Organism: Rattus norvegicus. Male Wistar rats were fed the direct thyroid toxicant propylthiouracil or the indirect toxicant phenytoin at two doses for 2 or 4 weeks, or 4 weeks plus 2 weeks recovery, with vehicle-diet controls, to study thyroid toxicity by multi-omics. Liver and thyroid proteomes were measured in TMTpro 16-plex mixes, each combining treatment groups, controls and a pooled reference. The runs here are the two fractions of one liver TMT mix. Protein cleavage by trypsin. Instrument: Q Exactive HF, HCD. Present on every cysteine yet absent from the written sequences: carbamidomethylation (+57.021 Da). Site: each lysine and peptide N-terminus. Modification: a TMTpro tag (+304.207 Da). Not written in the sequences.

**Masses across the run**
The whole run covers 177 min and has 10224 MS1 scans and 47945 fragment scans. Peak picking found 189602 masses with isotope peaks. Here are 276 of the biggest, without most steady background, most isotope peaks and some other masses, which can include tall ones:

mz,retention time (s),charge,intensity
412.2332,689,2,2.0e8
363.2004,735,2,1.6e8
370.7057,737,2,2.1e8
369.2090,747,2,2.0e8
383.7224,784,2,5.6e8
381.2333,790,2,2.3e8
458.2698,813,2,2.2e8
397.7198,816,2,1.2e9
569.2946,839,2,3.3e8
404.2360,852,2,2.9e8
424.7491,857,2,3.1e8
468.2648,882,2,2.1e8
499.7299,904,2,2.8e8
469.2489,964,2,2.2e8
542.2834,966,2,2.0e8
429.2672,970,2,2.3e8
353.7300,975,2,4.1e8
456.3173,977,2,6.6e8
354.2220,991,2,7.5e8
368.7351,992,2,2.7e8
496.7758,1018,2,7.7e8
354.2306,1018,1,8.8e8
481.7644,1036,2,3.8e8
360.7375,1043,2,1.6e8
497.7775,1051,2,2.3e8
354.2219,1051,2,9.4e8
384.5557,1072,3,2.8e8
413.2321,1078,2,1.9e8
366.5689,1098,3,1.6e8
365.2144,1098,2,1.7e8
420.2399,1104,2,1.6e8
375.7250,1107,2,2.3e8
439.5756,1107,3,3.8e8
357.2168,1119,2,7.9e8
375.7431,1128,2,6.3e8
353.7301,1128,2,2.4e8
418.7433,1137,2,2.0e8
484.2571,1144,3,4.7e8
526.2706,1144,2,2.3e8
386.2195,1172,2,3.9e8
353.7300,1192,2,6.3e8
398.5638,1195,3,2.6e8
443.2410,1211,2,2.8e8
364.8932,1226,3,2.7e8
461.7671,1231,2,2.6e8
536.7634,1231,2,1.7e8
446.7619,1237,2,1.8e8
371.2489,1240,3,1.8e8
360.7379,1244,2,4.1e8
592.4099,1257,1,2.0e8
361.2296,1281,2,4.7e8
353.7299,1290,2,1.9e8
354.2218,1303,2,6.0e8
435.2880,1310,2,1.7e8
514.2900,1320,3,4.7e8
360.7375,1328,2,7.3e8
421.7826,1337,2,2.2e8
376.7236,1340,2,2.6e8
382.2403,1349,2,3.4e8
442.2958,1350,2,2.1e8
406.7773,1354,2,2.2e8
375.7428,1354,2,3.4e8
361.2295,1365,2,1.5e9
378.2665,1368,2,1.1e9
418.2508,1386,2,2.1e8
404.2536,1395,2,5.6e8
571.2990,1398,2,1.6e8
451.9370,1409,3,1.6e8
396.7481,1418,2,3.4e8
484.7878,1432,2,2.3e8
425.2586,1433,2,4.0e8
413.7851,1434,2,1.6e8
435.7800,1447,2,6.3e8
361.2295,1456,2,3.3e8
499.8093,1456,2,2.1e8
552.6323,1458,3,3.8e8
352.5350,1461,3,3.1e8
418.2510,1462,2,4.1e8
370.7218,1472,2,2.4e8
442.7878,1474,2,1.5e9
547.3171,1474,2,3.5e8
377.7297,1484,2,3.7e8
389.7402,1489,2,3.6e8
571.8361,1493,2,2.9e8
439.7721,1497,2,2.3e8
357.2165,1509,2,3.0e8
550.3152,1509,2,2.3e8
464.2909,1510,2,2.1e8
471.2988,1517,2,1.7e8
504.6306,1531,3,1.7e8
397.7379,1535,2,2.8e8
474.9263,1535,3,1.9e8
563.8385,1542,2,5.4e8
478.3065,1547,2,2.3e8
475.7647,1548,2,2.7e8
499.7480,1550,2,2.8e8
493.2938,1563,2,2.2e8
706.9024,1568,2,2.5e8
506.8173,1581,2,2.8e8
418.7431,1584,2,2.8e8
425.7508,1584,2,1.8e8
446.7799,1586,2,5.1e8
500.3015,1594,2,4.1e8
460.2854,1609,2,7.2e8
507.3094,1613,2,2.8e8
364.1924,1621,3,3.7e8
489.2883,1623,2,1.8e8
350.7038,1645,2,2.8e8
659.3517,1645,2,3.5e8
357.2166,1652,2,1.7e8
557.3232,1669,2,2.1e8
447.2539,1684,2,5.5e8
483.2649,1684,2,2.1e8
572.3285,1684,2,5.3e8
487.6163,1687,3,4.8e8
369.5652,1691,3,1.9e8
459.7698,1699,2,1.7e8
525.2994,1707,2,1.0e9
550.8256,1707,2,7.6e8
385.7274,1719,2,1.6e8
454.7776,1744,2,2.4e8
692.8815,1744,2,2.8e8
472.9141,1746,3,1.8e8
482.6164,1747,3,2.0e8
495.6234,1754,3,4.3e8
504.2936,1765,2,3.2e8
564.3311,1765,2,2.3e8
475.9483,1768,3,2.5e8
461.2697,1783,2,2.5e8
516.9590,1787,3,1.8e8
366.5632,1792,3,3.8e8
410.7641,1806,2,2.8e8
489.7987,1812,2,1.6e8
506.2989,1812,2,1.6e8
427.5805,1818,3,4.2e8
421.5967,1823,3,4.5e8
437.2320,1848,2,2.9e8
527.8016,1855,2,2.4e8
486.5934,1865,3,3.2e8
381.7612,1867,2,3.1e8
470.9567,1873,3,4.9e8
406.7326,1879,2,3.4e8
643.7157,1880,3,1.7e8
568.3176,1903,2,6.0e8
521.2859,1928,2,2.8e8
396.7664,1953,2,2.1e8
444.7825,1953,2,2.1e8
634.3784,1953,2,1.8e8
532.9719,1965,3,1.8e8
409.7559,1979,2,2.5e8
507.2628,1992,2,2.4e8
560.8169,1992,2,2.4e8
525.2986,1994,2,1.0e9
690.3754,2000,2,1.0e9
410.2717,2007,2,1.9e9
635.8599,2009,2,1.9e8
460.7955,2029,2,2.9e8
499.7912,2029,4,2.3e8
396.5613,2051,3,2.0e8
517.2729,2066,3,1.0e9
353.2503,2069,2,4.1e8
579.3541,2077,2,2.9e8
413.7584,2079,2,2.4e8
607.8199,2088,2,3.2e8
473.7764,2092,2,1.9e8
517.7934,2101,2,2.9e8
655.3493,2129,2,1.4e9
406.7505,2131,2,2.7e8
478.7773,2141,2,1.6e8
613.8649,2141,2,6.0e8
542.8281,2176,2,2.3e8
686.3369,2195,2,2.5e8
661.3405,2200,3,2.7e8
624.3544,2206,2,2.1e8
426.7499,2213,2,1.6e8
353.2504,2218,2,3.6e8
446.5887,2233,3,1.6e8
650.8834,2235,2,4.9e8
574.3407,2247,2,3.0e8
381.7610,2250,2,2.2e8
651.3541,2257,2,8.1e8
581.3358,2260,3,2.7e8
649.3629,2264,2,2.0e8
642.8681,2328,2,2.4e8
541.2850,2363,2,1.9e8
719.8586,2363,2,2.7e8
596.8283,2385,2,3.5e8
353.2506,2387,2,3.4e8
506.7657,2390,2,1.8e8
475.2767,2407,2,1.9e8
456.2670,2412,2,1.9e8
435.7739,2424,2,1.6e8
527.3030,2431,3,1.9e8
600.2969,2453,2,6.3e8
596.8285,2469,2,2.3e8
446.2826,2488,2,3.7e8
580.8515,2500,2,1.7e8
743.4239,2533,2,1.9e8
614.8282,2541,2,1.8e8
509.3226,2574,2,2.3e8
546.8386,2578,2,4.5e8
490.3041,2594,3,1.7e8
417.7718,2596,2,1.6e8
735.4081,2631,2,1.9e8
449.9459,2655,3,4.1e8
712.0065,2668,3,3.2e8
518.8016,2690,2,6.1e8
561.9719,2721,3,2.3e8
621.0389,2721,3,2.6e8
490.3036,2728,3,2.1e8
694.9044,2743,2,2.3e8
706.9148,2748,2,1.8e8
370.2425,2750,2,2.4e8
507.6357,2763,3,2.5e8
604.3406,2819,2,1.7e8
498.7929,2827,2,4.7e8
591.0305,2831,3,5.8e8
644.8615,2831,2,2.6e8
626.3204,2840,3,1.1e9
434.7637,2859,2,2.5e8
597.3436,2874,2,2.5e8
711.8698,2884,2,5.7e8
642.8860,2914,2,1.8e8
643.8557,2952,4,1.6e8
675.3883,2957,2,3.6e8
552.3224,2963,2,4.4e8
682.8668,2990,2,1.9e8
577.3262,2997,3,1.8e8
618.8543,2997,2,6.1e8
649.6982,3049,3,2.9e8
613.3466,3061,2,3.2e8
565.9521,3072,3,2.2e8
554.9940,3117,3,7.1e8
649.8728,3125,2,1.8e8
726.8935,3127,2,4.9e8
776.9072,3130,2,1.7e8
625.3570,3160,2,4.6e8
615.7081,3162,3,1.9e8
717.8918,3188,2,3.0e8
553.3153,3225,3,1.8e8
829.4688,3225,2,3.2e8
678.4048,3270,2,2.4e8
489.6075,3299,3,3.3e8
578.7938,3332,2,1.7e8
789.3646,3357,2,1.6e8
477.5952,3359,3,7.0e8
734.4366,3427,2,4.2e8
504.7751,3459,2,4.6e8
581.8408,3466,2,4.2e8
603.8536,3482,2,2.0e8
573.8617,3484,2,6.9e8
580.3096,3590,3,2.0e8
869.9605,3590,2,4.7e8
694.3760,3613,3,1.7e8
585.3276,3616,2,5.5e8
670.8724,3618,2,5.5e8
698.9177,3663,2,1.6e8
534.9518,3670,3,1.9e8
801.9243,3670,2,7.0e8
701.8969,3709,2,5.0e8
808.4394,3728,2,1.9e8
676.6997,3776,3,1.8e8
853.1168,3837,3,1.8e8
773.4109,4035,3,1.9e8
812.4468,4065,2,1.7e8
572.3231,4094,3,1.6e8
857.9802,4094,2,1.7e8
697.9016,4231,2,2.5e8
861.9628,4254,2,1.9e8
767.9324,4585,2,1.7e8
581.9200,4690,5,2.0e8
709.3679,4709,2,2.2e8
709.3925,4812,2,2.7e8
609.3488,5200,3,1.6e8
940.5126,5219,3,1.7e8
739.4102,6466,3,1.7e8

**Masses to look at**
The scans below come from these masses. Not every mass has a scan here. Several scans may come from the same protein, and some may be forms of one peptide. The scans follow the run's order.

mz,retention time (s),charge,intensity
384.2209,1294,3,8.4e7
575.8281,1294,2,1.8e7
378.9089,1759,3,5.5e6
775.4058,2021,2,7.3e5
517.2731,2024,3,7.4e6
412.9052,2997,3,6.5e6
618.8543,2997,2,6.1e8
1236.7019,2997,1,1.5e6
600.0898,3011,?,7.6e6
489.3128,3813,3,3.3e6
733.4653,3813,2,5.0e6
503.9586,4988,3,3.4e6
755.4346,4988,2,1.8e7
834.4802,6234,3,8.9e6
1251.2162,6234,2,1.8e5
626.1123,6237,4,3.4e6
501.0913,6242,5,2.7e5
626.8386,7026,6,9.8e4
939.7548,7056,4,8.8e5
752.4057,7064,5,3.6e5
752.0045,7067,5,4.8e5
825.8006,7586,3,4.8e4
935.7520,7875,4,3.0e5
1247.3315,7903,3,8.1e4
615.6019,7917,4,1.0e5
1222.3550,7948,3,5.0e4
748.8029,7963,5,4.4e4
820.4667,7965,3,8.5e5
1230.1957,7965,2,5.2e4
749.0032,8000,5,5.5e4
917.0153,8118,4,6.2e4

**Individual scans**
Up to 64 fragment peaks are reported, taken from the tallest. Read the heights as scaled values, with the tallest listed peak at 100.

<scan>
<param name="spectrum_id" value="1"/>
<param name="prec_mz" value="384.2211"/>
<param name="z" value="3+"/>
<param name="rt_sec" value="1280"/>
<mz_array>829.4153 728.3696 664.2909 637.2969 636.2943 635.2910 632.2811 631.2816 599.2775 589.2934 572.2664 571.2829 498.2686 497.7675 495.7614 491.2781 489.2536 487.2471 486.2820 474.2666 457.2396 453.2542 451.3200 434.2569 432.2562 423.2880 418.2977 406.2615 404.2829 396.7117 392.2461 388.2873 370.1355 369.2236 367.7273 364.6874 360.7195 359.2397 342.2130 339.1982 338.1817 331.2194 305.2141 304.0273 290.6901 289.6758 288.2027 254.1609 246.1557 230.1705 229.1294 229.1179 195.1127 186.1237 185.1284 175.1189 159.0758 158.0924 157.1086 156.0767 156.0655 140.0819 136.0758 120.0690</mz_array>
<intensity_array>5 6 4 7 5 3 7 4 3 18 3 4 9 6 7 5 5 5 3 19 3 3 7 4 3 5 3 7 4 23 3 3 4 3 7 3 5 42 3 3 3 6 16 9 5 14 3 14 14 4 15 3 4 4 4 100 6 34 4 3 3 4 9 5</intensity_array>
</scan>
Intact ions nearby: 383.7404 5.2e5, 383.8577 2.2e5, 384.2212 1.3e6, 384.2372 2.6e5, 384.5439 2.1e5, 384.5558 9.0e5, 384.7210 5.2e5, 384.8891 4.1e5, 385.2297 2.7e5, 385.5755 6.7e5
Explained peaks:
y1 175.1189
y3 359.2397
y1-NH3 158.0924
b4^2 396.7117
y4 474.2666
y5 589.2934
whole tag 305.2141
y2-NH3 229.1294
y2 246.1557
b1 406.2615
y6-NH3 728.3696
y5-H2O 571.2829
internal LA 185.1284
y1-H2O 157.1086
y3-NH3 342.2130
y5-NH3 572.2664
b3^2 339.1982
b5^2 453.2542
y6-NH3^2 364.6874
internal DL 229.1179
y4-NH3 457.2396
Candidate peptides:
* TRDDLAR (secure, 99%)
Protein: Glutathione S-transferase alpha-3 (Gsta3, P04904) (or a close relative)

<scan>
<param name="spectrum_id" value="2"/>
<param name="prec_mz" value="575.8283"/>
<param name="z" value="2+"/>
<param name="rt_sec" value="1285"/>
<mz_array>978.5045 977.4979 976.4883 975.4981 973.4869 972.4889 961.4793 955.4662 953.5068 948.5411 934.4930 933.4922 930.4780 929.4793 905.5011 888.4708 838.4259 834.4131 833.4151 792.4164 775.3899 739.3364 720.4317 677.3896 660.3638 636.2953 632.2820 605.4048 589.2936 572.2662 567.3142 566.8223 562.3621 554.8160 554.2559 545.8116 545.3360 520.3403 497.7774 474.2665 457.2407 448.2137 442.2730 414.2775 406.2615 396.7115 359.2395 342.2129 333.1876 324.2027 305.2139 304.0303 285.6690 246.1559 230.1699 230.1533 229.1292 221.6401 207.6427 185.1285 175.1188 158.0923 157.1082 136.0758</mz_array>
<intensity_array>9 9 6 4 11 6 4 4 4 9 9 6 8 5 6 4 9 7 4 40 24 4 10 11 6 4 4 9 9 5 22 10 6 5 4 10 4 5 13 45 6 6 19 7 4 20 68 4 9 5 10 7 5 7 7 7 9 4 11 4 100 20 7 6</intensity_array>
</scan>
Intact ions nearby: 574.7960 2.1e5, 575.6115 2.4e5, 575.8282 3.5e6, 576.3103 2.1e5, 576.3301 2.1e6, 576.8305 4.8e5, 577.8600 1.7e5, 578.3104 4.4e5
The same neutral mass as scan 1, at another charge and at about the same time. Shared peaks include that scan's b1, b4^2, y1, y2, y3, y4 and y5.
Explained peaks:
y1 175.1188
y3 359.2395
y4 474.2665
b4 792.4164
b4-NH3 775.3899
prec-NH3^2 567.3142
b4^2 396.7115
y1-NH3 158.0923
b3 677.3896
whole tag 305.2139
prec-H2O^2 566.8223
y2-NH3 229.1292
y5 589.2936
y1-H2O 157.1082
y2 246.1559
b2 562.3621
b5 905.5011
b3-NH3 660.3638
y4-NH3 457.2407
y5-NH3 572.2662
y3-NH3 342.2129
b1 406.2615
b5-NH3 888.4708
b2-NH3 545.3360
internal LA 185.1285
Candidate peptides:
* TRDDLAR (secure, 99%)
Protein: Glutathione S-transferase alpha-3 (Gsta3, P04904) (or a close relative)

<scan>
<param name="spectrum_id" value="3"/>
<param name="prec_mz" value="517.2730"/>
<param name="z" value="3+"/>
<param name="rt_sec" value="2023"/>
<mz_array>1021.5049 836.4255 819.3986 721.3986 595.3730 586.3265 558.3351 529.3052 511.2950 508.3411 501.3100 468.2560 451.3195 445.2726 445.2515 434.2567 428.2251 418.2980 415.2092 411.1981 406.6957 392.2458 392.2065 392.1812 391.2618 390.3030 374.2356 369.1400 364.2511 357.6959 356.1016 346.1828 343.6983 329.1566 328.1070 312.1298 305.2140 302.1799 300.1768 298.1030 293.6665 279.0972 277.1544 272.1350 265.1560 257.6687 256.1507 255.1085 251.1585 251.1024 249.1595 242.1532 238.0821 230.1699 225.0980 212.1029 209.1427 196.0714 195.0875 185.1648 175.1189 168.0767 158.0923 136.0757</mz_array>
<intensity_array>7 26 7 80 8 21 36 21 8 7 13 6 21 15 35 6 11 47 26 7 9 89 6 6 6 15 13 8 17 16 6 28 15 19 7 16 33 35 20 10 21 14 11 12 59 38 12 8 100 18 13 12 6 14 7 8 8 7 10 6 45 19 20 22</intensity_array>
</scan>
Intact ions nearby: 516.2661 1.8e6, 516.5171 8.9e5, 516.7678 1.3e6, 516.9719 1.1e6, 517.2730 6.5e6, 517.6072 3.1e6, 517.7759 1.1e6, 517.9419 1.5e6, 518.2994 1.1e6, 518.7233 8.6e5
Explained peaks:
b1 392.2458
y6 721.3986
b2^2 265.1560
y1 175.1189
y5 558.3351
y4 445.2515
whole tag 305.2140
y3 346.1828
b5^2 415.2092
y7 836.4255
Y immonium 136.0757
b3^2 293.6665
b2 529.3052
b3 586.3265
y1-NH3 158.0923
y3-NH3 329.1566
internal DY-CO 251.1024
a1 364.2511
b4^2 357.6959
internal DY 279.0972
internal YL-CO 249.1595
a2 501.3100
y2-NH3 272.1350
b2-H2O^2 256.1507
y4-NH3 428.2251
internal YL 277.1544
internal HG 195.0875
b5-NH3^2 406.6957
b2-H2O 511.2950
y7-NH3 819.3986
y9 1021.5049
internal DYL 392.1812
Candidate peptides:
* SHGQDYLVGNR (secure, 99%)
Protein: Glutathione S-transferase alpha-3 (Gsta3, P04904) (or a close relative)

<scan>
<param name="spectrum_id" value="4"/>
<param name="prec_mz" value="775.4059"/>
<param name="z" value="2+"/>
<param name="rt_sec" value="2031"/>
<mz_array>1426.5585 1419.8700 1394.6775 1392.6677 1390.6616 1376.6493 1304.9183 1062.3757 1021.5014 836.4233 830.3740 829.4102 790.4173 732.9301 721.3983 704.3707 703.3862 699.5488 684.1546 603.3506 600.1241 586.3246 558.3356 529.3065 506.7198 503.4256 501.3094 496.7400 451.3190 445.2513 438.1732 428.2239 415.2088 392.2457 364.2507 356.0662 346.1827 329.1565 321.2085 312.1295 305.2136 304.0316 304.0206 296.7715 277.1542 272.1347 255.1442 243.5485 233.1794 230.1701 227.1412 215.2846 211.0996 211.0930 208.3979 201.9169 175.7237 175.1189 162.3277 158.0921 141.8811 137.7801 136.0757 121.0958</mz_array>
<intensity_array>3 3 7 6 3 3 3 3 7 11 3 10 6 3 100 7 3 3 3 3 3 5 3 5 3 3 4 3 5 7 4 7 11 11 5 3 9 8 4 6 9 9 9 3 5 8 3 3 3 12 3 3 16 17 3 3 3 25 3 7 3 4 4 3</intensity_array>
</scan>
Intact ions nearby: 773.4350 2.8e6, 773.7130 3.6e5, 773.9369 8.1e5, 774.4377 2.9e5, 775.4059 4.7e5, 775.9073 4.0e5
The same neutral mass as scan 3, at another charge and at about the same time. The peaks in common include that scan's b5^2, y1, y3, y4, y5, y6, y7 and y9.
Explained peaks:
y6 721.3983
y1 175.1189
y7 836.4233
b5^2 415.2088
b1 392.2457
b5 829.4102
y3 346.1827
whole tag 305.2136
y3-NH3 329.1565
y2-NH3 272.1347
y9 1021.5014
y6-NH3 704.3707
y4 445.2513
y1-NH3 158.0921
y4-NH3 428.2239
b3 586.3246
internal YL 277.1542
b2 529.3065
a1 364.2507
internal HGQD 438.1732
a2 501.3094
Y immonium 136.0757
b6^2 496.7400
y5 558.3356
Candidate peptides:
* SHGQDYLVGNR (secure, 99%)
Protein: Glutathione S-transferase alpha-3 (Gsta3, P04904) (or a close relative)

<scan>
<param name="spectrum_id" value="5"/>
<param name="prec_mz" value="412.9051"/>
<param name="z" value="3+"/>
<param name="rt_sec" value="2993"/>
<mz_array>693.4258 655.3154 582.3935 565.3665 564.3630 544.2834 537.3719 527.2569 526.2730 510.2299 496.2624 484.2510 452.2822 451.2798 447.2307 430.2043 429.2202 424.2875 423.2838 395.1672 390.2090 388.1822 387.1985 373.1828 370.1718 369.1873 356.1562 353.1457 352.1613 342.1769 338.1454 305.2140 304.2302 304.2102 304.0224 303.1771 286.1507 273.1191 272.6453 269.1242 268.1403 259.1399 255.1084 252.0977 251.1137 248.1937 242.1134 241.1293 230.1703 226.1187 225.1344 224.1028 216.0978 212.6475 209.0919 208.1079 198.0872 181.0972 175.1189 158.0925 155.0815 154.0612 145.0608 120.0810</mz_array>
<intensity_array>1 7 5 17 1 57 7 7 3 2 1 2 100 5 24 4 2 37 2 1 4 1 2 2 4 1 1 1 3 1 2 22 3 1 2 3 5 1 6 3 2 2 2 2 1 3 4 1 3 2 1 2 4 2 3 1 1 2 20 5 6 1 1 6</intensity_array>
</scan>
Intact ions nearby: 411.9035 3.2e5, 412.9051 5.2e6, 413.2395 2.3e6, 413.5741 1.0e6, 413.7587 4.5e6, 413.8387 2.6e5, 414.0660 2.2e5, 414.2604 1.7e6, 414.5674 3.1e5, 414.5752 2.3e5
Explained peaks:
b1 452.2822
y5 544.2834
a1 424.2875
y4 447.2307
whole tag 305.2140
y1 175.1189
b2 565.3665
y5-NH3 527.2569
y6-NH3 655.3154
a2 537.3719
F immonium 120.0810
y5^2 272.6453
internal PG 155.0815
y2-NH3 286.1507
y1-NH3 158.0925
internal PGS 242.1134
internal QPGS 370.1718
y3 390.2090
internal SQ 216.0978
y4-NH3 430.2043
y5-H2O 526.2730
y2 303.1771
y4-H2O 429.2202
y3-NH3 373.1828
internal GSQ-H2O 255.1084
internal QP 226.1187
internal PGS-H2O 224.1028
internal GSQ 273.1191
internal SQ-H2O 198.0872
internal GS 145.0608
b3 693.4258
Candidate peptides:
* FLQPGSQR (secure, 99%)
Protein: Glutathione S-transferase alpha-3 (Gsta3, P04904) (or a close relative)

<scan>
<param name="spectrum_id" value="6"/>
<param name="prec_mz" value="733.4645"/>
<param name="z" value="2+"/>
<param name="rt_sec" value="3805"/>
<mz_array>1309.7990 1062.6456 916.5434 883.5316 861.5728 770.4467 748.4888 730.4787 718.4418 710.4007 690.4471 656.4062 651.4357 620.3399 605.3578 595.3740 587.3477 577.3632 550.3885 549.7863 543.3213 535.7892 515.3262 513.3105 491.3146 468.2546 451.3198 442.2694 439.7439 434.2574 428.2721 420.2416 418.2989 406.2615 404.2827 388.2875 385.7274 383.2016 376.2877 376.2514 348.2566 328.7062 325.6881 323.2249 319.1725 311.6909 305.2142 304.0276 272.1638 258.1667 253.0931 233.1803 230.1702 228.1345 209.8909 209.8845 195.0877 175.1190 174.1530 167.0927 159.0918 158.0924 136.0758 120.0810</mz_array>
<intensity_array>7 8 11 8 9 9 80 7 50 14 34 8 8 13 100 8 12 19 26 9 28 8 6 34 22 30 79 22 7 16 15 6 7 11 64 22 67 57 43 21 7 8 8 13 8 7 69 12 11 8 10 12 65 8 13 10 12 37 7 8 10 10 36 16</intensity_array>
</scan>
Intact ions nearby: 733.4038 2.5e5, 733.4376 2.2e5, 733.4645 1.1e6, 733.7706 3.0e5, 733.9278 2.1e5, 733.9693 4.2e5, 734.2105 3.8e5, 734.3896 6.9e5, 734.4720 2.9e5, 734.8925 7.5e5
Explained peaks:
b3 605.3578
y4 748.4888
y1 451.3198
whole tag 305.2142
b1 404.2827
b4 718.4418
a1 376.2877
a4 690.4471
y2 550.3885
b2 491.3146
a3 577.3632
b3-H2O 587.3477
b6 916.5434
y5 861.5728
y3 651.4357
y7 1062.6456
y4-H2O 730.4787
Candidate peptides:
* VSNLPTVK (secure, 99%)
Protein: Glutathione S-transferase alpha-3 (Gsta3, P04904) (or a close relative)

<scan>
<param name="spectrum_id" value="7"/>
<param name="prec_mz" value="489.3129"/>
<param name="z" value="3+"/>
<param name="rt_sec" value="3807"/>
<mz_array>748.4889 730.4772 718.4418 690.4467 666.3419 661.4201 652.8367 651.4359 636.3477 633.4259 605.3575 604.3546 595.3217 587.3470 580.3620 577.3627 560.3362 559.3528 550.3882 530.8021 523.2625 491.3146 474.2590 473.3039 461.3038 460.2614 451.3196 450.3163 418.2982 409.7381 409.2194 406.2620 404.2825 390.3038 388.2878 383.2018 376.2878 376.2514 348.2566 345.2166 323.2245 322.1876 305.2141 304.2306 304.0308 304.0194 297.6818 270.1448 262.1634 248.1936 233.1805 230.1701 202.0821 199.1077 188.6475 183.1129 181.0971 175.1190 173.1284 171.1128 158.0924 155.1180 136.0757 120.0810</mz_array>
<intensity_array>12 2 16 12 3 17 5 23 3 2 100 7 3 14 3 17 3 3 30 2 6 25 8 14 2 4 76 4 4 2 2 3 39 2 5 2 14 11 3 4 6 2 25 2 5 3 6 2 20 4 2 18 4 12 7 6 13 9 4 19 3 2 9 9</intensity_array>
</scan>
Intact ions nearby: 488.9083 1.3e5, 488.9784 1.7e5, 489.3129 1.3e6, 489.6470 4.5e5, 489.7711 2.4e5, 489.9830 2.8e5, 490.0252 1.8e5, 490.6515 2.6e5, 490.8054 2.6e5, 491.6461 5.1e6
The same neutral mass as scan 6, in a different charge state and at about the same time. Recurring here: scan 6's b1, b2, b3, b4, y1, y2, y3 and y4.
Explained peaks:
b3 605.3575
y1 451.3196
b1 404.2825
y2 550.3882
b2 491.3146
whole tag 305.2141
y3 651.4359
internal PT-CO 171.1128
a3 577.3627
b4 718.4418
a1 376.2878
b3-H2O 587.3470
b2-H2O 473.3039
internal PT-H2O 181.0971
a4 690.4467
internal PT 199.1077
y4 748.4889
internal SN 202.0821
y3-H2O 633.4259
y4-H2O 730.4772
Candidate peptides:
* VSNLPTVK (secure, 99%)
Protein: Glutathione S-transferase alpha-3 (Gsta3, P04904) (or a close relative)

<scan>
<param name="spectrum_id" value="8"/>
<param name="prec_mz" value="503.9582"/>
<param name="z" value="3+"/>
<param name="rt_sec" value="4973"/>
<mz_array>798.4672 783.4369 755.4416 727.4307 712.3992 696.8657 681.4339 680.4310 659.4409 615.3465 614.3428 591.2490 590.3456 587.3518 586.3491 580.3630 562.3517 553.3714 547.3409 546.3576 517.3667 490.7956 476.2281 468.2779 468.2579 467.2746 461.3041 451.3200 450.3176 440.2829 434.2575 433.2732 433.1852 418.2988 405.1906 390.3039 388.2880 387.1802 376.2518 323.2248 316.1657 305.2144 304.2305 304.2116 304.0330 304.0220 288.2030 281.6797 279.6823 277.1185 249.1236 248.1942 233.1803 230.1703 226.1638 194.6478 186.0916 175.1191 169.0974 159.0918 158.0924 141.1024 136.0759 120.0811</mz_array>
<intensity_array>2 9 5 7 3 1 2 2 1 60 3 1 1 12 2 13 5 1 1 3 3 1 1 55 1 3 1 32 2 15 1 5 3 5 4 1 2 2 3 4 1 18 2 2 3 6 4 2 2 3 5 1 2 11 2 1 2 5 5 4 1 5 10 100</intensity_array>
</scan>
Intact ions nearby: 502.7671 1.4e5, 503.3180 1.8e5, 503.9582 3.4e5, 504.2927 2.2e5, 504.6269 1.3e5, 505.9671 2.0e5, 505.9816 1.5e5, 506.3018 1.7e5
Explained peaks:
F immonium 120.0811
b2 615.3465
b1 468.2779
y1 451.3200
whole tag 305.2144
a1 440.2829
y2 580.3630
a2 587.3518
Y immonium 136.0759
b4 783.4369
y3 727.4307
internal PA 169.0974
internal FE-CO 249.1236
internal PA-CO 141.1024
a4 755.4416
y2-H2O 562.3517
b3 712.3992
internal FE 277.1185
y1^2 226.1638
y4 798.4672
y2-H2O^2 281.6797
internal FPA 316.1657
Candidate peptides:
* YFPAFEK (secure, 99%)
Protein: Glutathione S-transferase alpha-3 (Gsta3, P04904) (or a close relative)

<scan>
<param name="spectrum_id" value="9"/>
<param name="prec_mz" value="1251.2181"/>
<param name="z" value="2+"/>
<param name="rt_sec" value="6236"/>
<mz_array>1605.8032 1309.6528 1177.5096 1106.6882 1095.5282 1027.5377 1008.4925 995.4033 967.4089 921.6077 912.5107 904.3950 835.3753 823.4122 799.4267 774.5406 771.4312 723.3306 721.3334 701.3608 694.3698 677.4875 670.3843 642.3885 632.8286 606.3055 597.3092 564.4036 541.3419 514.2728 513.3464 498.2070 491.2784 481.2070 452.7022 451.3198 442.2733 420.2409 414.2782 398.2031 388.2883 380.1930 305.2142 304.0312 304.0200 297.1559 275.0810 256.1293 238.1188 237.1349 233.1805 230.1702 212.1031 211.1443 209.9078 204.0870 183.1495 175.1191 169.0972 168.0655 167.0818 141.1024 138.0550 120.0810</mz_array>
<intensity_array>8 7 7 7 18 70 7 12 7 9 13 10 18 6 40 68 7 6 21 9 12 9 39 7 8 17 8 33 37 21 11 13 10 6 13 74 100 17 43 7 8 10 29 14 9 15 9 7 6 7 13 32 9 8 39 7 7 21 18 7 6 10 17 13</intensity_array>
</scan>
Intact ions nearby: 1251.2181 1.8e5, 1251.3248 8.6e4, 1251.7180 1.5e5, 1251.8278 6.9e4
Explained peaks:
b1 442.2733
y1 451.3198
b6 1027.5377
y4 774.5406
a1 414.2782
b4 799.4267
b3 670.3843
b2 541.3419
y2 564.4036
whole tag 305.2142
F immonium 120.0810
b5 912.5107
a2 513.3464
y3 677.4875
y5 921.6077
internal PL 211.1443
b8-H2O^2 597.3092
b9-H2O^2 632.8286
internal PL-CO 183.1495
internal PSA 256.1293
a4 771.4312
y7 1106.6882
a3 642.3885
internal PSA-H2O 238.1188
Candidate peptides:
* HVEELDPSALANFPLLK (secure, 99%)
Protein: Glutathione S-transferase alpha-3 (Gsta3, P04904)

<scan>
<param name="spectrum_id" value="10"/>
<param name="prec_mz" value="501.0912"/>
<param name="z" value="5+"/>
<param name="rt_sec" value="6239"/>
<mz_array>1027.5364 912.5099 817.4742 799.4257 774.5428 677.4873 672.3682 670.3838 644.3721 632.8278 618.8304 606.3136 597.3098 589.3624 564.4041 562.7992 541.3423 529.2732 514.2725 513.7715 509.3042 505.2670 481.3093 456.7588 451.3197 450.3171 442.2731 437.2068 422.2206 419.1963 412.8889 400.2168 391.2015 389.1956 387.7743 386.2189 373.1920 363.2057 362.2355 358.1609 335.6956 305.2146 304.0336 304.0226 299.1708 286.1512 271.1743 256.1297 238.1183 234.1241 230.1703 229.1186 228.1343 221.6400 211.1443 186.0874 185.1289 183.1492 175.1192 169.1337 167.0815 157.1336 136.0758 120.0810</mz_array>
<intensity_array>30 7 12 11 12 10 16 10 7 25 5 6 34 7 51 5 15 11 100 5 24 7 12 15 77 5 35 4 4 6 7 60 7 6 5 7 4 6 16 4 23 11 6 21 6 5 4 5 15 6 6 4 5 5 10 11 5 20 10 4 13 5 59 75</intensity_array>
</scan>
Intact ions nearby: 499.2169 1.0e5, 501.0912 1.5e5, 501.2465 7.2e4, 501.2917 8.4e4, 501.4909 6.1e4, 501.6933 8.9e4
The same neutral mass as scan 9, in a different charge state and at about the same time. The peaks in common include scan 9's b3, b4, b5, b6, y1, y2, y3 and y4.
Explained peaks:
b6^2 514.2725
y1 451.3197
F immonium 120.0810
b4^2 400.2168
y2 564.4041
b1 442.2731
b8-H2O^2 597.3098
b6 1027.5364
b9-H2O^2 632.8278
b3^2 335.6956
internal PL-CO 183.1492
b5^2 456.7588
internal PSA-H2O 238.1183
b2 541.3423
y4 774.5428
internal AN 186.0874
whole tag 305.2146
b4 799.4257
y3 677.4873
b3 670.3838
internal PL 211.1443
b6-H2O^2 505.2670
b5 912.5099
b8^2 606.3136
internal LAN 299.1708
internal AL 185.1289
internal PSA 256.1297
b7^2 562.7992
b1^2 221.6400
y4^2 387.7743
internal AL-CO 157.1336
internal VEE 358.1609
b2^2 271.1743
internal VE 229.1186
Candidate peptides:
* HVEELDPSALANFPLLK (secure, 99%)
Protein: Glutathione S-transferase alpha-3 (Gsta3, P04904)

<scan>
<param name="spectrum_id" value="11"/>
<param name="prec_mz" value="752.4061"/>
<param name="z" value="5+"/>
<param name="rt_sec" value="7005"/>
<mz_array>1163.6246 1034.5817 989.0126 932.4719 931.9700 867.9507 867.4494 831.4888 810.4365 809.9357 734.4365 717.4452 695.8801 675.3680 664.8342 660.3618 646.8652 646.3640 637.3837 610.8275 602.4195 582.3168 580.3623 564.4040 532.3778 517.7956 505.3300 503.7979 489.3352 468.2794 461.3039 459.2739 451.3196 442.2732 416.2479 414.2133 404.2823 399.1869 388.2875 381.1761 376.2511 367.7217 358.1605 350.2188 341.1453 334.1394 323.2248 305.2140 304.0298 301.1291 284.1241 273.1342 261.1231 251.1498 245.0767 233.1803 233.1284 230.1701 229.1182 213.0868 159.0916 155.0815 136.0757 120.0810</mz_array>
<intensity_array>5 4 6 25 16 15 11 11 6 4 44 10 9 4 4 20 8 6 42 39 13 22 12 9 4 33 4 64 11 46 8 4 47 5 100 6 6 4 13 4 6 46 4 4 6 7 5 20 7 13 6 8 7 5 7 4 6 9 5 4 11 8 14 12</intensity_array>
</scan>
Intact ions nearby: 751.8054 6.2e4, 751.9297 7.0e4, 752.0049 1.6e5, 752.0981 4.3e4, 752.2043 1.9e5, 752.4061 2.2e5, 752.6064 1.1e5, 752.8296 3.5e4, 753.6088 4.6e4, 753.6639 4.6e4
Explained peaks:
y5^2 416.2479
y1 451.3196
y4^2 367.7217
y4 734.4365
y3 637.3837
whole tag 305.2140
Y immonium 136.0757
b3 602.4195
y2 580.3623
b2 489.3352
y5 831.4888
b4 717.4452
internal LHY 414.2133
b1 376.2511
internal PGE 284.1241
b8-CH4SO 1163.6246
b7-CH4SO 1034.5817
internal VLH 350.2188
internal PPGE 381.1761
internal LDE 358.1605
y9-H2O^2 675.3680
Candidate peptides:
* ALIDM[Oxidation]YAEGVADLDEIVLHYPYIPPGEK picked at isotope +2 (probable, 90%)
Protein: Glutathione S-transferase alpha-3 (Gsta3, P04904)

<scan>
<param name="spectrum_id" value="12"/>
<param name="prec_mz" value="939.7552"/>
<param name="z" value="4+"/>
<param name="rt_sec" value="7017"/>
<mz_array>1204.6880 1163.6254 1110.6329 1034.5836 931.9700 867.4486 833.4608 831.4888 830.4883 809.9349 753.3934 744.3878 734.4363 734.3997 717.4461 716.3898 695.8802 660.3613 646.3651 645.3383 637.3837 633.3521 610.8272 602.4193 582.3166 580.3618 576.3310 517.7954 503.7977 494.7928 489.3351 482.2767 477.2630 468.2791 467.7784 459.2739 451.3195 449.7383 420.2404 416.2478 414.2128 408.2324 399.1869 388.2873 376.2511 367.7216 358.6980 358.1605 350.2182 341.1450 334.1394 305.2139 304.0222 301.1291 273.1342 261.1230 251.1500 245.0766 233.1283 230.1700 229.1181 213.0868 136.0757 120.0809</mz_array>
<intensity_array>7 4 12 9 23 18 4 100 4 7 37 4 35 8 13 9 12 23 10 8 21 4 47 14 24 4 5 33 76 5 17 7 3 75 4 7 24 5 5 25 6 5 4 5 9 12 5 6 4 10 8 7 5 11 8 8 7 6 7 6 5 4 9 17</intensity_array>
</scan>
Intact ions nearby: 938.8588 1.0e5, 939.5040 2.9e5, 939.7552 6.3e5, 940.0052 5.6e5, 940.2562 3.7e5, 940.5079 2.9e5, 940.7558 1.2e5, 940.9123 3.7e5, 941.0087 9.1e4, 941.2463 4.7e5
Explained peaks:
y5 831.4888
y4 734.4363
y5^2 416.2478
y1 451.3195
y3 637.3837
b2 489.3351
b3 602.4193
b4 717.4461
y4^2 367.7216
Y immonium 136.0757
b1 376.2511
b7-CH4SO 1034.5836
whole tag 305.2139
y8 1204.6880
internal LHY 414.2128
internal LDE 358.1605
y2 580.3618
b8-CH4SO 1163.6254
internal VLH 350.2182
Candidate peptides:
* ALIDM[Oxidation]YAEGVADLDEIVLHYPYIPPGEK (probable, 90%)
Protein: Glutathione S-transferase alpha-3 (Gsta3, P04904)

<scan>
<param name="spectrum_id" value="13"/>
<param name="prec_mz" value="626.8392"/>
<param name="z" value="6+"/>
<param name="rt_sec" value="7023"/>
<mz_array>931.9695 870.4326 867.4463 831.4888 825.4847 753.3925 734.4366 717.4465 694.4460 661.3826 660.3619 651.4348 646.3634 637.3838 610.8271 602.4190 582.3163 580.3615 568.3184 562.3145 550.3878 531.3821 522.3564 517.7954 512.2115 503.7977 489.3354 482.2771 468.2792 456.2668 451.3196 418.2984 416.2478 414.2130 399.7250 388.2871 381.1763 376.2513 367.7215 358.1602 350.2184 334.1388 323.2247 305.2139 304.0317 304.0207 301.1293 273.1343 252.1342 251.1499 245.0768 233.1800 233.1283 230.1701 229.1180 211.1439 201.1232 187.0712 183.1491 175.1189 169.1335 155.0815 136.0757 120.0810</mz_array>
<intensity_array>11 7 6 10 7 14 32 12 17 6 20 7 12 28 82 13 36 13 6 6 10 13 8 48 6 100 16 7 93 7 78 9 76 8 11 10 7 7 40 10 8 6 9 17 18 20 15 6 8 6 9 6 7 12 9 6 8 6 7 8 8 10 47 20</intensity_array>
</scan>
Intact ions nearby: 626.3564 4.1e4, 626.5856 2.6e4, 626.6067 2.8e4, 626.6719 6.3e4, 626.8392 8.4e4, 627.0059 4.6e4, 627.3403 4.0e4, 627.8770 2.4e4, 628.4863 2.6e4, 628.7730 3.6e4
The same neutral mass as scan 12, in a different charge state and at about the same time. Shared peaks include that scan's b4, y1, y2, y3, y4, y4^2, y5 and y5^2.
Explained peaks:
y1 451.3196
y5^2 416.2478
Y immonium 136.0757
y4^2 367.7215
y4 734.4366
y3 637.3838
whole tag 305.2139
b2 489.3354
b3 602.4190
y2 580.3615
b4 717.4465
y5 831.4888
internal LDE 358.1602
internal LHY 414.2130
internal PPG 252.1342
internal VLH 350.2184
b1 376.2513
internal PPGE 381.1763
Candidate peptides:
* ALIDM[Oxidation]YAEGVADLDEIVLHYPYIPPGEK (probable, 90%)
Protein: Glutathione S-transferase alpha-3 (Gsta3, P04904)

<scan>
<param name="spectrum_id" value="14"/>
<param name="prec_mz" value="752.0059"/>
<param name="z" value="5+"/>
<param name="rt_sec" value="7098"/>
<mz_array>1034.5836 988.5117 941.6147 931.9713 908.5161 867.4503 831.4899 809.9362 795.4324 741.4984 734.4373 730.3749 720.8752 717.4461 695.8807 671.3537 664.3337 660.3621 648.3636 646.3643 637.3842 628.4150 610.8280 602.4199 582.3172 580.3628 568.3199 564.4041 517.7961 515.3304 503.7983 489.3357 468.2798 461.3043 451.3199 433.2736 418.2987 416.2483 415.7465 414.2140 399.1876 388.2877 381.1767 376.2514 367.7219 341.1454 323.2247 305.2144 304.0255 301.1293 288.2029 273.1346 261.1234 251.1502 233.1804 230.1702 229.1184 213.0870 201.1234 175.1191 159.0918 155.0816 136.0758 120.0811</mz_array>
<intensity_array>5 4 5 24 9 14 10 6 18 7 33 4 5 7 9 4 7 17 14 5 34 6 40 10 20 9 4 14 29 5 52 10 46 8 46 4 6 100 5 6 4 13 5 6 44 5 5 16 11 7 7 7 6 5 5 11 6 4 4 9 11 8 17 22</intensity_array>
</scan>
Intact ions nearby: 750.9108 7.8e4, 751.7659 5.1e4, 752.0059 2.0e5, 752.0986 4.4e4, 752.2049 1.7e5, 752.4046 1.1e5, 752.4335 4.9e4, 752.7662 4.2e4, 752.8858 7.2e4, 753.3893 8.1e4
Same neutral mass as scan 12, in a different charge state. Recurring here: scan 12's b4, y1, y2, y3, y4, y4^2, y5 and y5^2.
Explained peaks:
y5^2 416.2483
y1 451.3199
y4^2 367.7219
y3 637.3842
y4 734.4373
Y immonium 136.0758
whole tag 305.2144
b3 602.4199
b2 489.3357
y5 831.4899
y2 580.3628
b4 717.4461
b1 376.2514
internal LHY 414.2140
b7-CH4SO 1034.5836
internal PPGE 381.1767
Candidate peptides:
* ALIDM[Oxidation]YAEGVADLDEIVLHYPYIPPGEK (probable, 90%)
Protein: Glutathione S-transferase alpha-3 (Gsta3, P04904)

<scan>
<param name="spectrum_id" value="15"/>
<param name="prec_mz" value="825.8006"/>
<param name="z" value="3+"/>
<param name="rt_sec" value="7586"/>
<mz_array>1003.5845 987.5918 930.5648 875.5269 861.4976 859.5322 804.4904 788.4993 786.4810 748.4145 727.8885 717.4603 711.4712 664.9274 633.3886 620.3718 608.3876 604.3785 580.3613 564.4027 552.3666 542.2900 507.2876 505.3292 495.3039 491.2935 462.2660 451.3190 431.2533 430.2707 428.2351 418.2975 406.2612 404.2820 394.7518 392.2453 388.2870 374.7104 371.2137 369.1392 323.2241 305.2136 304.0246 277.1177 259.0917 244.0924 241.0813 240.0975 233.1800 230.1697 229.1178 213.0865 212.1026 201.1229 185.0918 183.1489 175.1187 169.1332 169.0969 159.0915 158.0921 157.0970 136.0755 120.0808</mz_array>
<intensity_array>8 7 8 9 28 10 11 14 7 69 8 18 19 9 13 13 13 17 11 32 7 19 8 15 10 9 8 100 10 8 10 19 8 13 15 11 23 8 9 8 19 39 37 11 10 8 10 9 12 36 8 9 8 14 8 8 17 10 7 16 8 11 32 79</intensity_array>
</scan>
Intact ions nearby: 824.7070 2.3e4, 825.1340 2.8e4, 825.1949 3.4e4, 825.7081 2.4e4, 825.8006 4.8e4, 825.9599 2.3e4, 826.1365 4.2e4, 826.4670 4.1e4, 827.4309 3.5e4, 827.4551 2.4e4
Explained peaks: -
Candidate peptides: no confident match

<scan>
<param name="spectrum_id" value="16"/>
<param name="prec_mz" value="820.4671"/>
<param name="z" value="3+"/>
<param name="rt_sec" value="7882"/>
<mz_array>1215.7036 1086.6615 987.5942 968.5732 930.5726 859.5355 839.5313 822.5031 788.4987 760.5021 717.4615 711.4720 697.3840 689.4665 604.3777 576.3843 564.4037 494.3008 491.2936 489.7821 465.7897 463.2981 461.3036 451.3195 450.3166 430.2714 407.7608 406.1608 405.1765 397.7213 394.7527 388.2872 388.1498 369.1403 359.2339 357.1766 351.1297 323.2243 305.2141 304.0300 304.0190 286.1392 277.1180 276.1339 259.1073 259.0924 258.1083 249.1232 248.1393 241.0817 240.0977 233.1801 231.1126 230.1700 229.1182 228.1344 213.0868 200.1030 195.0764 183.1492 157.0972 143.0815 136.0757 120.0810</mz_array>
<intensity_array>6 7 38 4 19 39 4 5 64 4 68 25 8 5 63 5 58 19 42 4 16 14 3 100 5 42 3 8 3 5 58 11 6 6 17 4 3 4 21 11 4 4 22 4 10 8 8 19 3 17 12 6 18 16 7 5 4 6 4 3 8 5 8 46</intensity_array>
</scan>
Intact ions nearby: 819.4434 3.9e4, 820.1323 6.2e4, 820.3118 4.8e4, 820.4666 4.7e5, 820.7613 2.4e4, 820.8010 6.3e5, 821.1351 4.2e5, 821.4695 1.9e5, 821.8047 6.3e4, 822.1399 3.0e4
Explained peaks:
y1 451.3195
b3 717.4615
b4 788.4987
b2 604.3777
y2 564.4037
F immonium 120.0810
b1 491.2936
b5 859.5355
b7 987.5942
y3 711.4720
internal EF 277.1180
whole tag 305.2141
b6 930.5726
internal EF-CO 249.1232
internal EE-H2O 241.0817
a1 463.2981
internal EQ-H2O 240.0977
internal EF-H2O 259.1073
internal GV 157.0972
internal EQ 258.1083
internal EE 259.0924
internal EFE 406.1608
internal VE 229.1182
b8 1086.6615
internal EFE-H2O 388.1498
b9 1215.7036
internal AAG 200.1030
y4-NH3 822.5031
internal AGV 228.1344
a2 576.3843
internal AA 143.0815
a3 689.4665
a4 760.5021
y4 839.5313
internal AGVE 357.1766
internal GVE 286.1392
y5 968.5732
internal QF 276.1339
internal QF-CO 248.1393
internal EQF 405.1765
Candidate peptides:
* WLLAAAGVEFEEQFLK (secure, 99%)
Protein: Glutathione S-transferase alpha-3 (Gsta3, P04904)

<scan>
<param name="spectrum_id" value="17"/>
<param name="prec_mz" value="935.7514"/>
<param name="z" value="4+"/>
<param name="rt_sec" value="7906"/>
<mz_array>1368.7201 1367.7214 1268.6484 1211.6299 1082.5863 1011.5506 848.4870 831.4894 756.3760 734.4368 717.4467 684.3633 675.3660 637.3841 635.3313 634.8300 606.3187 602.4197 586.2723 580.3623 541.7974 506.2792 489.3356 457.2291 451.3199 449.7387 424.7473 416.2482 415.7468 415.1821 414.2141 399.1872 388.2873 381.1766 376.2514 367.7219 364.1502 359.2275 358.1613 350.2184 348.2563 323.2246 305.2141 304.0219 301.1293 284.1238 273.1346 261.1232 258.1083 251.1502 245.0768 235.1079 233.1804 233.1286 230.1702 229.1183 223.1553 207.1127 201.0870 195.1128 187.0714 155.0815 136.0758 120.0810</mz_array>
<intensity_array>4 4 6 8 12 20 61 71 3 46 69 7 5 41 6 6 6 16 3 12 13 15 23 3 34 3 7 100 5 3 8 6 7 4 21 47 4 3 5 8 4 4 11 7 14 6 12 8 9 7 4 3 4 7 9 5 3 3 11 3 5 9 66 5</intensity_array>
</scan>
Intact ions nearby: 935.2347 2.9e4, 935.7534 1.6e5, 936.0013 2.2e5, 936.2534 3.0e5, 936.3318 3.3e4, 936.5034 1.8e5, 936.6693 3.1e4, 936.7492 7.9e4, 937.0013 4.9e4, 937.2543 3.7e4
Against scan 13, the neutral mass is about 16.02 Da lighter. The peaks in common include scan 13's b4, y1, y2, y3, y4, y4^2, y5 and y5^2.
Explained peaks:
y5^2 416.2482
y5 831.4894
b4 717.4467
Y immonium 136.0758
b5 848.4870
y4^2 367.7219
y4 734.4368
y3 637.3841
y1 451.3199
b2 489.3356
b1 376.2514
b6 1011.5506
b3 602.4197
internal HY 301.1293
b7 1082.5863
internal HY-CO 273.1346
y2 580.3623
whole tag 305.2141
internal AE 201.0870
internal AEG 258.1083
internal PG 155.0815
b8 1211.6299
internal YP 261.1232
internal LHY 414.2141
internal VLH 350.2184
internal LH 251.1502
internal YP-CO 233.1286
internal PGE 284.1238
b9 1268.6484
internal LDE 358.1613
internal EG 187.0714
internal ID 229.1183
a1 348.2563
internal PPGE 381.1766
internal YAE 364.1502
b10+i 1368.7201
internal DE 245.0768
b10 1367.7214
internal YA-CO 207.1127
internal DEIV 457.2291
internal ADLD 415.1821
internal YA 235.1079
internal LH-CO 223.1553
internal PP 195.1128
Candidate peptides:
* ALIDMYAEGVADLDEIVLHYPYIPPGEK (secure, 99%)
Protein: Glutathione S-transferase alpha-3 (Gsta3, P04904)

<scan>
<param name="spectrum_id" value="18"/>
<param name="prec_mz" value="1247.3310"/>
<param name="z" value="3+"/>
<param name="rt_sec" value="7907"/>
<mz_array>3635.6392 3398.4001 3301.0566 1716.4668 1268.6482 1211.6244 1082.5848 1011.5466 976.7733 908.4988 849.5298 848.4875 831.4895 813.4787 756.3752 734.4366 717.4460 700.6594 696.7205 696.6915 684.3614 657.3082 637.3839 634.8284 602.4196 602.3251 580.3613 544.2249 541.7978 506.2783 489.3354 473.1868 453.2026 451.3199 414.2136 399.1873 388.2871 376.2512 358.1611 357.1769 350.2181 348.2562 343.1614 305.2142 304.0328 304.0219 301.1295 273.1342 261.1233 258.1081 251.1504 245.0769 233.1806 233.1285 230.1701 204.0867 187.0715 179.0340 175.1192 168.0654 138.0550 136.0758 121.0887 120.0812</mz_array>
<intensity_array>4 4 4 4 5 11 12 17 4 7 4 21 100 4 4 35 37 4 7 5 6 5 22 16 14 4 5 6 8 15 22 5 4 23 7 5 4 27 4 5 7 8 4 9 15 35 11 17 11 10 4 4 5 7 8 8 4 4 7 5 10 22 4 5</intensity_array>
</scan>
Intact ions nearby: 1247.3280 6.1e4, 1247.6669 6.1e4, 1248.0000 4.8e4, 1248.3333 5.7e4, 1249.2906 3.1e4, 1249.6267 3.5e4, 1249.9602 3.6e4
Same neutral mass as scan 17, in a different charge state and at about the same time. Recurring here: that scan's b7, b8, b9, y1, y2, y3, y4 and y5.
Explained peaks:
y5 831.4895
b4 717.4460
y4 734.4366
b1 376.2512
y1 451.3199
Y immonium 136.0758
b2 489.3354
y3 637.3839
b5 848.4875
b6 1011.5466
internal HY-CO 273.1342
b3 602.4196
b7 1082.5848
b8 1211.6244
internal HY 301.1295
internal YP 261.1233
internal AEG 258.1081
whole tag 305.2142
a1 348.2562
internal VLH 350.2181
internal YP-CO 233.1285
internal LHY 414.2136
internal DLDE 473.1868
y2 580.3613
internal AEGV 357.1769
b9 1268.6482
internal LH 251.1504
internal GVAD 343.1614
internal DE 245.0769
internal LDE 358.1611
internal EG 187.0715
y5-H2O 813.4787
Candidate peptides:
* ALIDMYAEGVADLDEIVLHYPYIPPGEK (secure, 99%)
Protein: Glutathione S-transferase alpha-3 (Gsta3, P04904)

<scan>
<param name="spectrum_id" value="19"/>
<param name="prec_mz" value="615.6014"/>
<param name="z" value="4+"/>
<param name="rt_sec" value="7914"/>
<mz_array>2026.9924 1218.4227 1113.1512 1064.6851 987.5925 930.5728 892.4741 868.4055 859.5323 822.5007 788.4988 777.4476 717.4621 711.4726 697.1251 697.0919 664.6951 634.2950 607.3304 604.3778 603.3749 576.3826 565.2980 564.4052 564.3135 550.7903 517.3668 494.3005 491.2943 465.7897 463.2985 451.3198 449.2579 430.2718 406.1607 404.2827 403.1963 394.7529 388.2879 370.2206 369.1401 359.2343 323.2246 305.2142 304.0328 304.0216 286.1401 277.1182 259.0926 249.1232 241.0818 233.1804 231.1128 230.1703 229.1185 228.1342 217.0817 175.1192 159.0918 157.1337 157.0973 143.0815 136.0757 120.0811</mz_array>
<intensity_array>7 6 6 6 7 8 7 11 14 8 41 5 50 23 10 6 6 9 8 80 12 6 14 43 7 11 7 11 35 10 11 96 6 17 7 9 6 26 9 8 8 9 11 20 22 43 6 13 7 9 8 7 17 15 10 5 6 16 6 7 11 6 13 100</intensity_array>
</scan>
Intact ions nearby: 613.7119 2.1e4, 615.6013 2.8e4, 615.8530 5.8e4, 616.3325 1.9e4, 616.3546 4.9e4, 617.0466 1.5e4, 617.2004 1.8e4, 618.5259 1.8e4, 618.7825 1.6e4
The same neutral mass as scan 16, in a different charge state. The peaks in common include that scan's b3, b4, b5, b6, b7, y1, y2 and y3.
Explained peaks:
F immonium 120.0811
y1 451.3198
b2 604.3778
b3 717.4621
y2 564.4052
b4 788.4988
b1 491.2943
y3 711.4726
whole tag 305.2142
b5 859.5323
internal EF 277.1182
internal GV 157.0973
a1 463.2985
internal VE 229.1185
internal EF-CO 249.1232
b6 930.5728
y4-NH3 822.5007
internal EE-H2O 241.0818
b7 987.5925
internal EFE 406.1607
internal EE 259.0926
internal AA 143.0815
W immonium 159.0918
internal GVE 286.1401
a2 576.3826
internal AGV 228.1342
Candidate peptides:
* WLLAAAGVEFEEQFLK (secure, 99%)
Protein: Glutathione S-transferase alpha-3 (Gsta3, P04904)

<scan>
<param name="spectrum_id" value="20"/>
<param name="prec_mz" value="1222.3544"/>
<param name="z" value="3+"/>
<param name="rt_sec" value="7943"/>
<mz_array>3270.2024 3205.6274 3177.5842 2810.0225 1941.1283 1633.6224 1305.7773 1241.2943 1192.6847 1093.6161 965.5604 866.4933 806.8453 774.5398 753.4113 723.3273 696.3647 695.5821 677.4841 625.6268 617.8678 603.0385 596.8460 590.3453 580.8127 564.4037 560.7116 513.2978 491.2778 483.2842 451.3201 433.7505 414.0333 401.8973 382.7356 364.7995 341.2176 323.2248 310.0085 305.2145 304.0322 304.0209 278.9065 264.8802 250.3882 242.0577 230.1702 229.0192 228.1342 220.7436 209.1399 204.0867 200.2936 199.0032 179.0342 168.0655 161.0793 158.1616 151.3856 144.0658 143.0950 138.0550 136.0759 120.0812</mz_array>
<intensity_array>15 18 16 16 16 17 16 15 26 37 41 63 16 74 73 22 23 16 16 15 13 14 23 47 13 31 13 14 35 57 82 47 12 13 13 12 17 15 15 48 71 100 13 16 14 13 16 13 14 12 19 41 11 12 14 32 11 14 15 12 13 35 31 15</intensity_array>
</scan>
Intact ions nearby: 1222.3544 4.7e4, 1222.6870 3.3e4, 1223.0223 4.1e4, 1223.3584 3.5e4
Relative to scan 9, the neutral mass is about 1163.62 Da heavier. The peaks in common include scan 9's y1, y2, y3 and y4.
Explained peaks:
y1 451.3201
y4 774.5398
b4 753.4113
b5 866.4933
whole tag 305.2145
b3 590.3453
b6 965.5604
b7 1093.6161
b2 491.2778
Y immonium 136.0759
y2 564.4037
b8 1192.6847
internal LVQ 341.2176
y3 677.4841
b9 1305.7773
F immonium 120.0812
Candidate peptides:
* ADVYLVQVLYHVEELDPSALANFPLLK (probable, 90%)
Protein: Glutathione S-transferase alpha-3 (Gsta3, P04904)

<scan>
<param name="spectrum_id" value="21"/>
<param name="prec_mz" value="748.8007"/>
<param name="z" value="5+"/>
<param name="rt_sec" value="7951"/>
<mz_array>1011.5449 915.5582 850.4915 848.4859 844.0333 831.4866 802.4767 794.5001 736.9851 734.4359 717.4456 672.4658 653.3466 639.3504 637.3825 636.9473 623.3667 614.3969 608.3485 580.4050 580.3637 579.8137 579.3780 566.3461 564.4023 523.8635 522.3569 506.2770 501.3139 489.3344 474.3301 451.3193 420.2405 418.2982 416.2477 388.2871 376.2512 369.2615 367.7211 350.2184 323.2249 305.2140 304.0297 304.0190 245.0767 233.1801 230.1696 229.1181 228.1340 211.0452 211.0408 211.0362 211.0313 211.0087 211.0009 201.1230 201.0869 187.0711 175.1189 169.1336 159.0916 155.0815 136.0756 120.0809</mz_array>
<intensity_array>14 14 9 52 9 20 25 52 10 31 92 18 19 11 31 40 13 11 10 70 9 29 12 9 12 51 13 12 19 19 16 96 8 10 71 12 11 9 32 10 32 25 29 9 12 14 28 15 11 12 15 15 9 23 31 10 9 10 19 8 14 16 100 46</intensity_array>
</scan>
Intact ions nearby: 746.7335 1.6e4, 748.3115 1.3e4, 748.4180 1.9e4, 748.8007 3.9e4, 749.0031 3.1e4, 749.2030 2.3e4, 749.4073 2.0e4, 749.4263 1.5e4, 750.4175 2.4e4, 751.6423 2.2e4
Same neutral mass as scan 18, at another charge. The peaks in common include that scan's b4, b5, b6, y1, y2, y3, y4 and y5.
Explained peaks:
Y immonium 136.0756
y1 451.3193
b4 717.4456
y5^2 416.2477
b5 848.4859
y4^2 367.7211
y4 734.4359
y3 637.3825
whole tag 305.2140
y5 831.4866
b2 489.3344
b6 1011.5449
internal GVA 228.1340
b1 376.2512
internal VLH 350.2184
y2 580.3637
Candidate peptides:
* ALIDMYAEGVADLDEIVLHYPYIPPGEK (probable, 90%)
Protein: Glutathione S-transferase alpha-3 (Gsta3, P04904)

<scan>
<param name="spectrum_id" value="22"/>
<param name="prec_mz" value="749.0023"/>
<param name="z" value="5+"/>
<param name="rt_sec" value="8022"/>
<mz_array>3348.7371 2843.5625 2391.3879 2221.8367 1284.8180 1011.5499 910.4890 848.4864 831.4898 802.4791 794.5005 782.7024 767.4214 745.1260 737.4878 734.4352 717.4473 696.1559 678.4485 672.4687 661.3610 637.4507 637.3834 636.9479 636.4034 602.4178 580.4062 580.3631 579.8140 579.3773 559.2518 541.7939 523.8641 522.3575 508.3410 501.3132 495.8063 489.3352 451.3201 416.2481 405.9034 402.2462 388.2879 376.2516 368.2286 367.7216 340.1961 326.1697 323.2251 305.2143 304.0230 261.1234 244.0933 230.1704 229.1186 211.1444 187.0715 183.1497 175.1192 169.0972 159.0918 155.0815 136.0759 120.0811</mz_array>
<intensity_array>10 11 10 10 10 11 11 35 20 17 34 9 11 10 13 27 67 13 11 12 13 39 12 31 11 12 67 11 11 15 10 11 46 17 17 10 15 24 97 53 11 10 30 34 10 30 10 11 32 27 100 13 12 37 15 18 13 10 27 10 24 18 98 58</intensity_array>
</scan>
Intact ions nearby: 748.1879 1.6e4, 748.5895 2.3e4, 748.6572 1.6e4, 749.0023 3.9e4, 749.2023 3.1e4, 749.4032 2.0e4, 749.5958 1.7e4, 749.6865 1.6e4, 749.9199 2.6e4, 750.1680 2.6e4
Explained peaks:
Y immonium 136.0759
y1 451.3201
b4 717.4473
y5^2 416.2481
b5 848.4864
b1 376.2516
y4^2 367.7216
whole tag 305.2143
y4 734.4352
b2 489.3352
y5 831.4898
b3 602.4178
y3 637.3834
y2 580.3631
b6 1011.5499
y22^3 910.4890
Candidate peptides:
* ALIDMYAEGVADLDEIVLHYPYIPPGEK picked at isotope +1 (probable, 90%)
Protein: Glutathione S-transferase alpha-3 (Gsta3, P04904)

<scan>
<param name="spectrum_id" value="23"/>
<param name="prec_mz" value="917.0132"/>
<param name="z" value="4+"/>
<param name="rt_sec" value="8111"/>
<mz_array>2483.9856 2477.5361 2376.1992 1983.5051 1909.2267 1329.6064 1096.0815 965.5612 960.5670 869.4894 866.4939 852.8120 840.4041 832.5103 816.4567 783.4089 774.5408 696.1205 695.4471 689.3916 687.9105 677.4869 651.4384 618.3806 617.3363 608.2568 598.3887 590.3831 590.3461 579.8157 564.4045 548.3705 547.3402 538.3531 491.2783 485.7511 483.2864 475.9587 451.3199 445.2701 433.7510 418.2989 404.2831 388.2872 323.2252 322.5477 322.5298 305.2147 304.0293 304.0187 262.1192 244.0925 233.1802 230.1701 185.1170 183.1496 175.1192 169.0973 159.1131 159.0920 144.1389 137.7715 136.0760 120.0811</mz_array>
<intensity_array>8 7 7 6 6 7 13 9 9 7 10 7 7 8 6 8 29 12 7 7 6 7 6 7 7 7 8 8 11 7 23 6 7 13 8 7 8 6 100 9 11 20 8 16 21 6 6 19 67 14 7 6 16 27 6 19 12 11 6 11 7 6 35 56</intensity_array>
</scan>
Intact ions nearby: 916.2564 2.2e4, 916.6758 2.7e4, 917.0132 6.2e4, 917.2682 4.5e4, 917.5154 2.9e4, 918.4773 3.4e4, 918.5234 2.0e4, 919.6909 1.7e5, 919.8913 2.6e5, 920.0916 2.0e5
Same neutral mass as scan 20, at another charge, but 3 min later. Recurring here: scan 20's b2, b3, b5, b6, y1, y2, y3 and y4.
Explained peaks:
y1 451.3199
F immonium 120.0811
Y immonium 136.0760
y4 774.5408
y2 564.4045
whole tag 305.2147
b16^2 1096.0815
b3 590.3461
b5 866.4939
b6 965.5612
b2 491.2783
y3 677.4869
Candidate peptides:
* ADVYLVQVLYHVEELDPSALANFPLLK (probable, 90%)
Protein: Glutathione S-transferase alpha-3 (Gsta3, P04904)

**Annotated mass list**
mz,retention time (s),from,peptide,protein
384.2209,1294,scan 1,TRDDLAR,Gsta3 (or a close relative)
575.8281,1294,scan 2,TRDDLAR,Gsta3 (or a close relative)
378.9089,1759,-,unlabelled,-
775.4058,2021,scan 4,SHGQDYLVGNR,Gsta3 (or a close relative)
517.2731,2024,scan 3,SHGQDYLVGNR,Gsta3 (or a close relative)
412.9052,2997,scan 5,FLQPGSQR,Gsta3 (or a close relative)
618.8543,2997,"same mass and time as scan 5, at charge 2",FLQPGSQR,Gsta3 (or a close relative)
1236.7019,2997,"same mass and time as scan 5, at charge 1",FLQPGSQR,Gsta3 (or a close relative)
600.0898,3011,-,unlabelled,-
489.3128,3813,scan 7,VSNLPTVK,Gsta3 (or a close relative)
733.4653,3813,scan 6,VSNLPTVK,Gsta3 (or a close relative)
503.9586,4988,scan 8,YFPAFEK,Gsta3 (or a close relative)
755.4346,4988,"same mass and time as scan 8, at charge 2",YFPAFEK,Gsta3 (or a close relative)
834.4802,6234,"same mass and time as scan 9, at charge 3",HVEELDPSALANFPLLK,Gsta3
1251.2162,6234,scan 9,HVEELDPSALANFPLLK,Gsta3
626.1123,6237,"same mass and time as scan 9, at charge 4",HVEELDPSALANFPLLK,Gsta3
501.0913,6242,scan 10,HVEELDPSALANFPLLK,Gsta3
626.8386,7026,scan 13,ALIDM[Oxidation]YAEGVADLDEIVLHYPYIPPGEK,Gsta3
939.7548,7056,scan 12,ALIDM[Oxidation]YAEGVADLDEIVLHYPYIPPGEK,Gsta3
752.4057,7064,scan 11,ALIDM[Oxidation]YAEGVADLDEIVLHYPYIPPGEK picked at isotope +2,Gsta3
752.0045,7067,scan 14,ALIDM[Oxidation]YAEGVADLDEIVLHYPYIPPGEK,Gsta3
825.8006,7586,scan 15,unlabelled,-
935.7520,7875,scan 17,ALIDMYAEGVADLDEIVLHYPYIPPGEK,Gsta3
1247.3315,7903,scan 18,ALIDMYAEGVADLDEIVLHYPYIPPGEK,Gsta3
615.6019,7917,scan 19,WLLAAAGVEFEEQFLK,Gsta3
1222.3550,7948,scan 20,ADVYLVQVLYHVEELDPSALANFPLLK,Gsta3
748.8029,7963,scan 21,ALIDMYAEGVADLDEIVLHYPYIPPGEK,Gsta3
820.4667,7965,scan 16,WLLAAAGVEFEEQFLK,Gsta3
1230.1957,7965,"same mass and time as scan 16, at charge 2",WLLAAAGVEFEEQFLK,Gsta3
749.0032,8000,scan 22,ALIDMYAEGVADLDEIVLHYPYIPPGEK picked at isotope +1,Gsta3
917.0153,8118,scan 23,ADVYLVQVLYHVEELDPSALANFPLLK,Gsta3

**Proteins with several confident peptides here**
- Scans 1, 2, 3, 4, 5, 6, 7, 8, 9, 10, 11, 12, 13, 14, 16, 17, 18, 19, 20, 21, 22 and 23: 9 peptides of Glutathione S-transferase alpha-3 (Gsta3, P04904). These scans cover residues 21-43, 90-117, 132-138, 142-152, 156-182, 188-195 and 197-204 of its 221 residues. 5 of the peptides could also come from a close relative.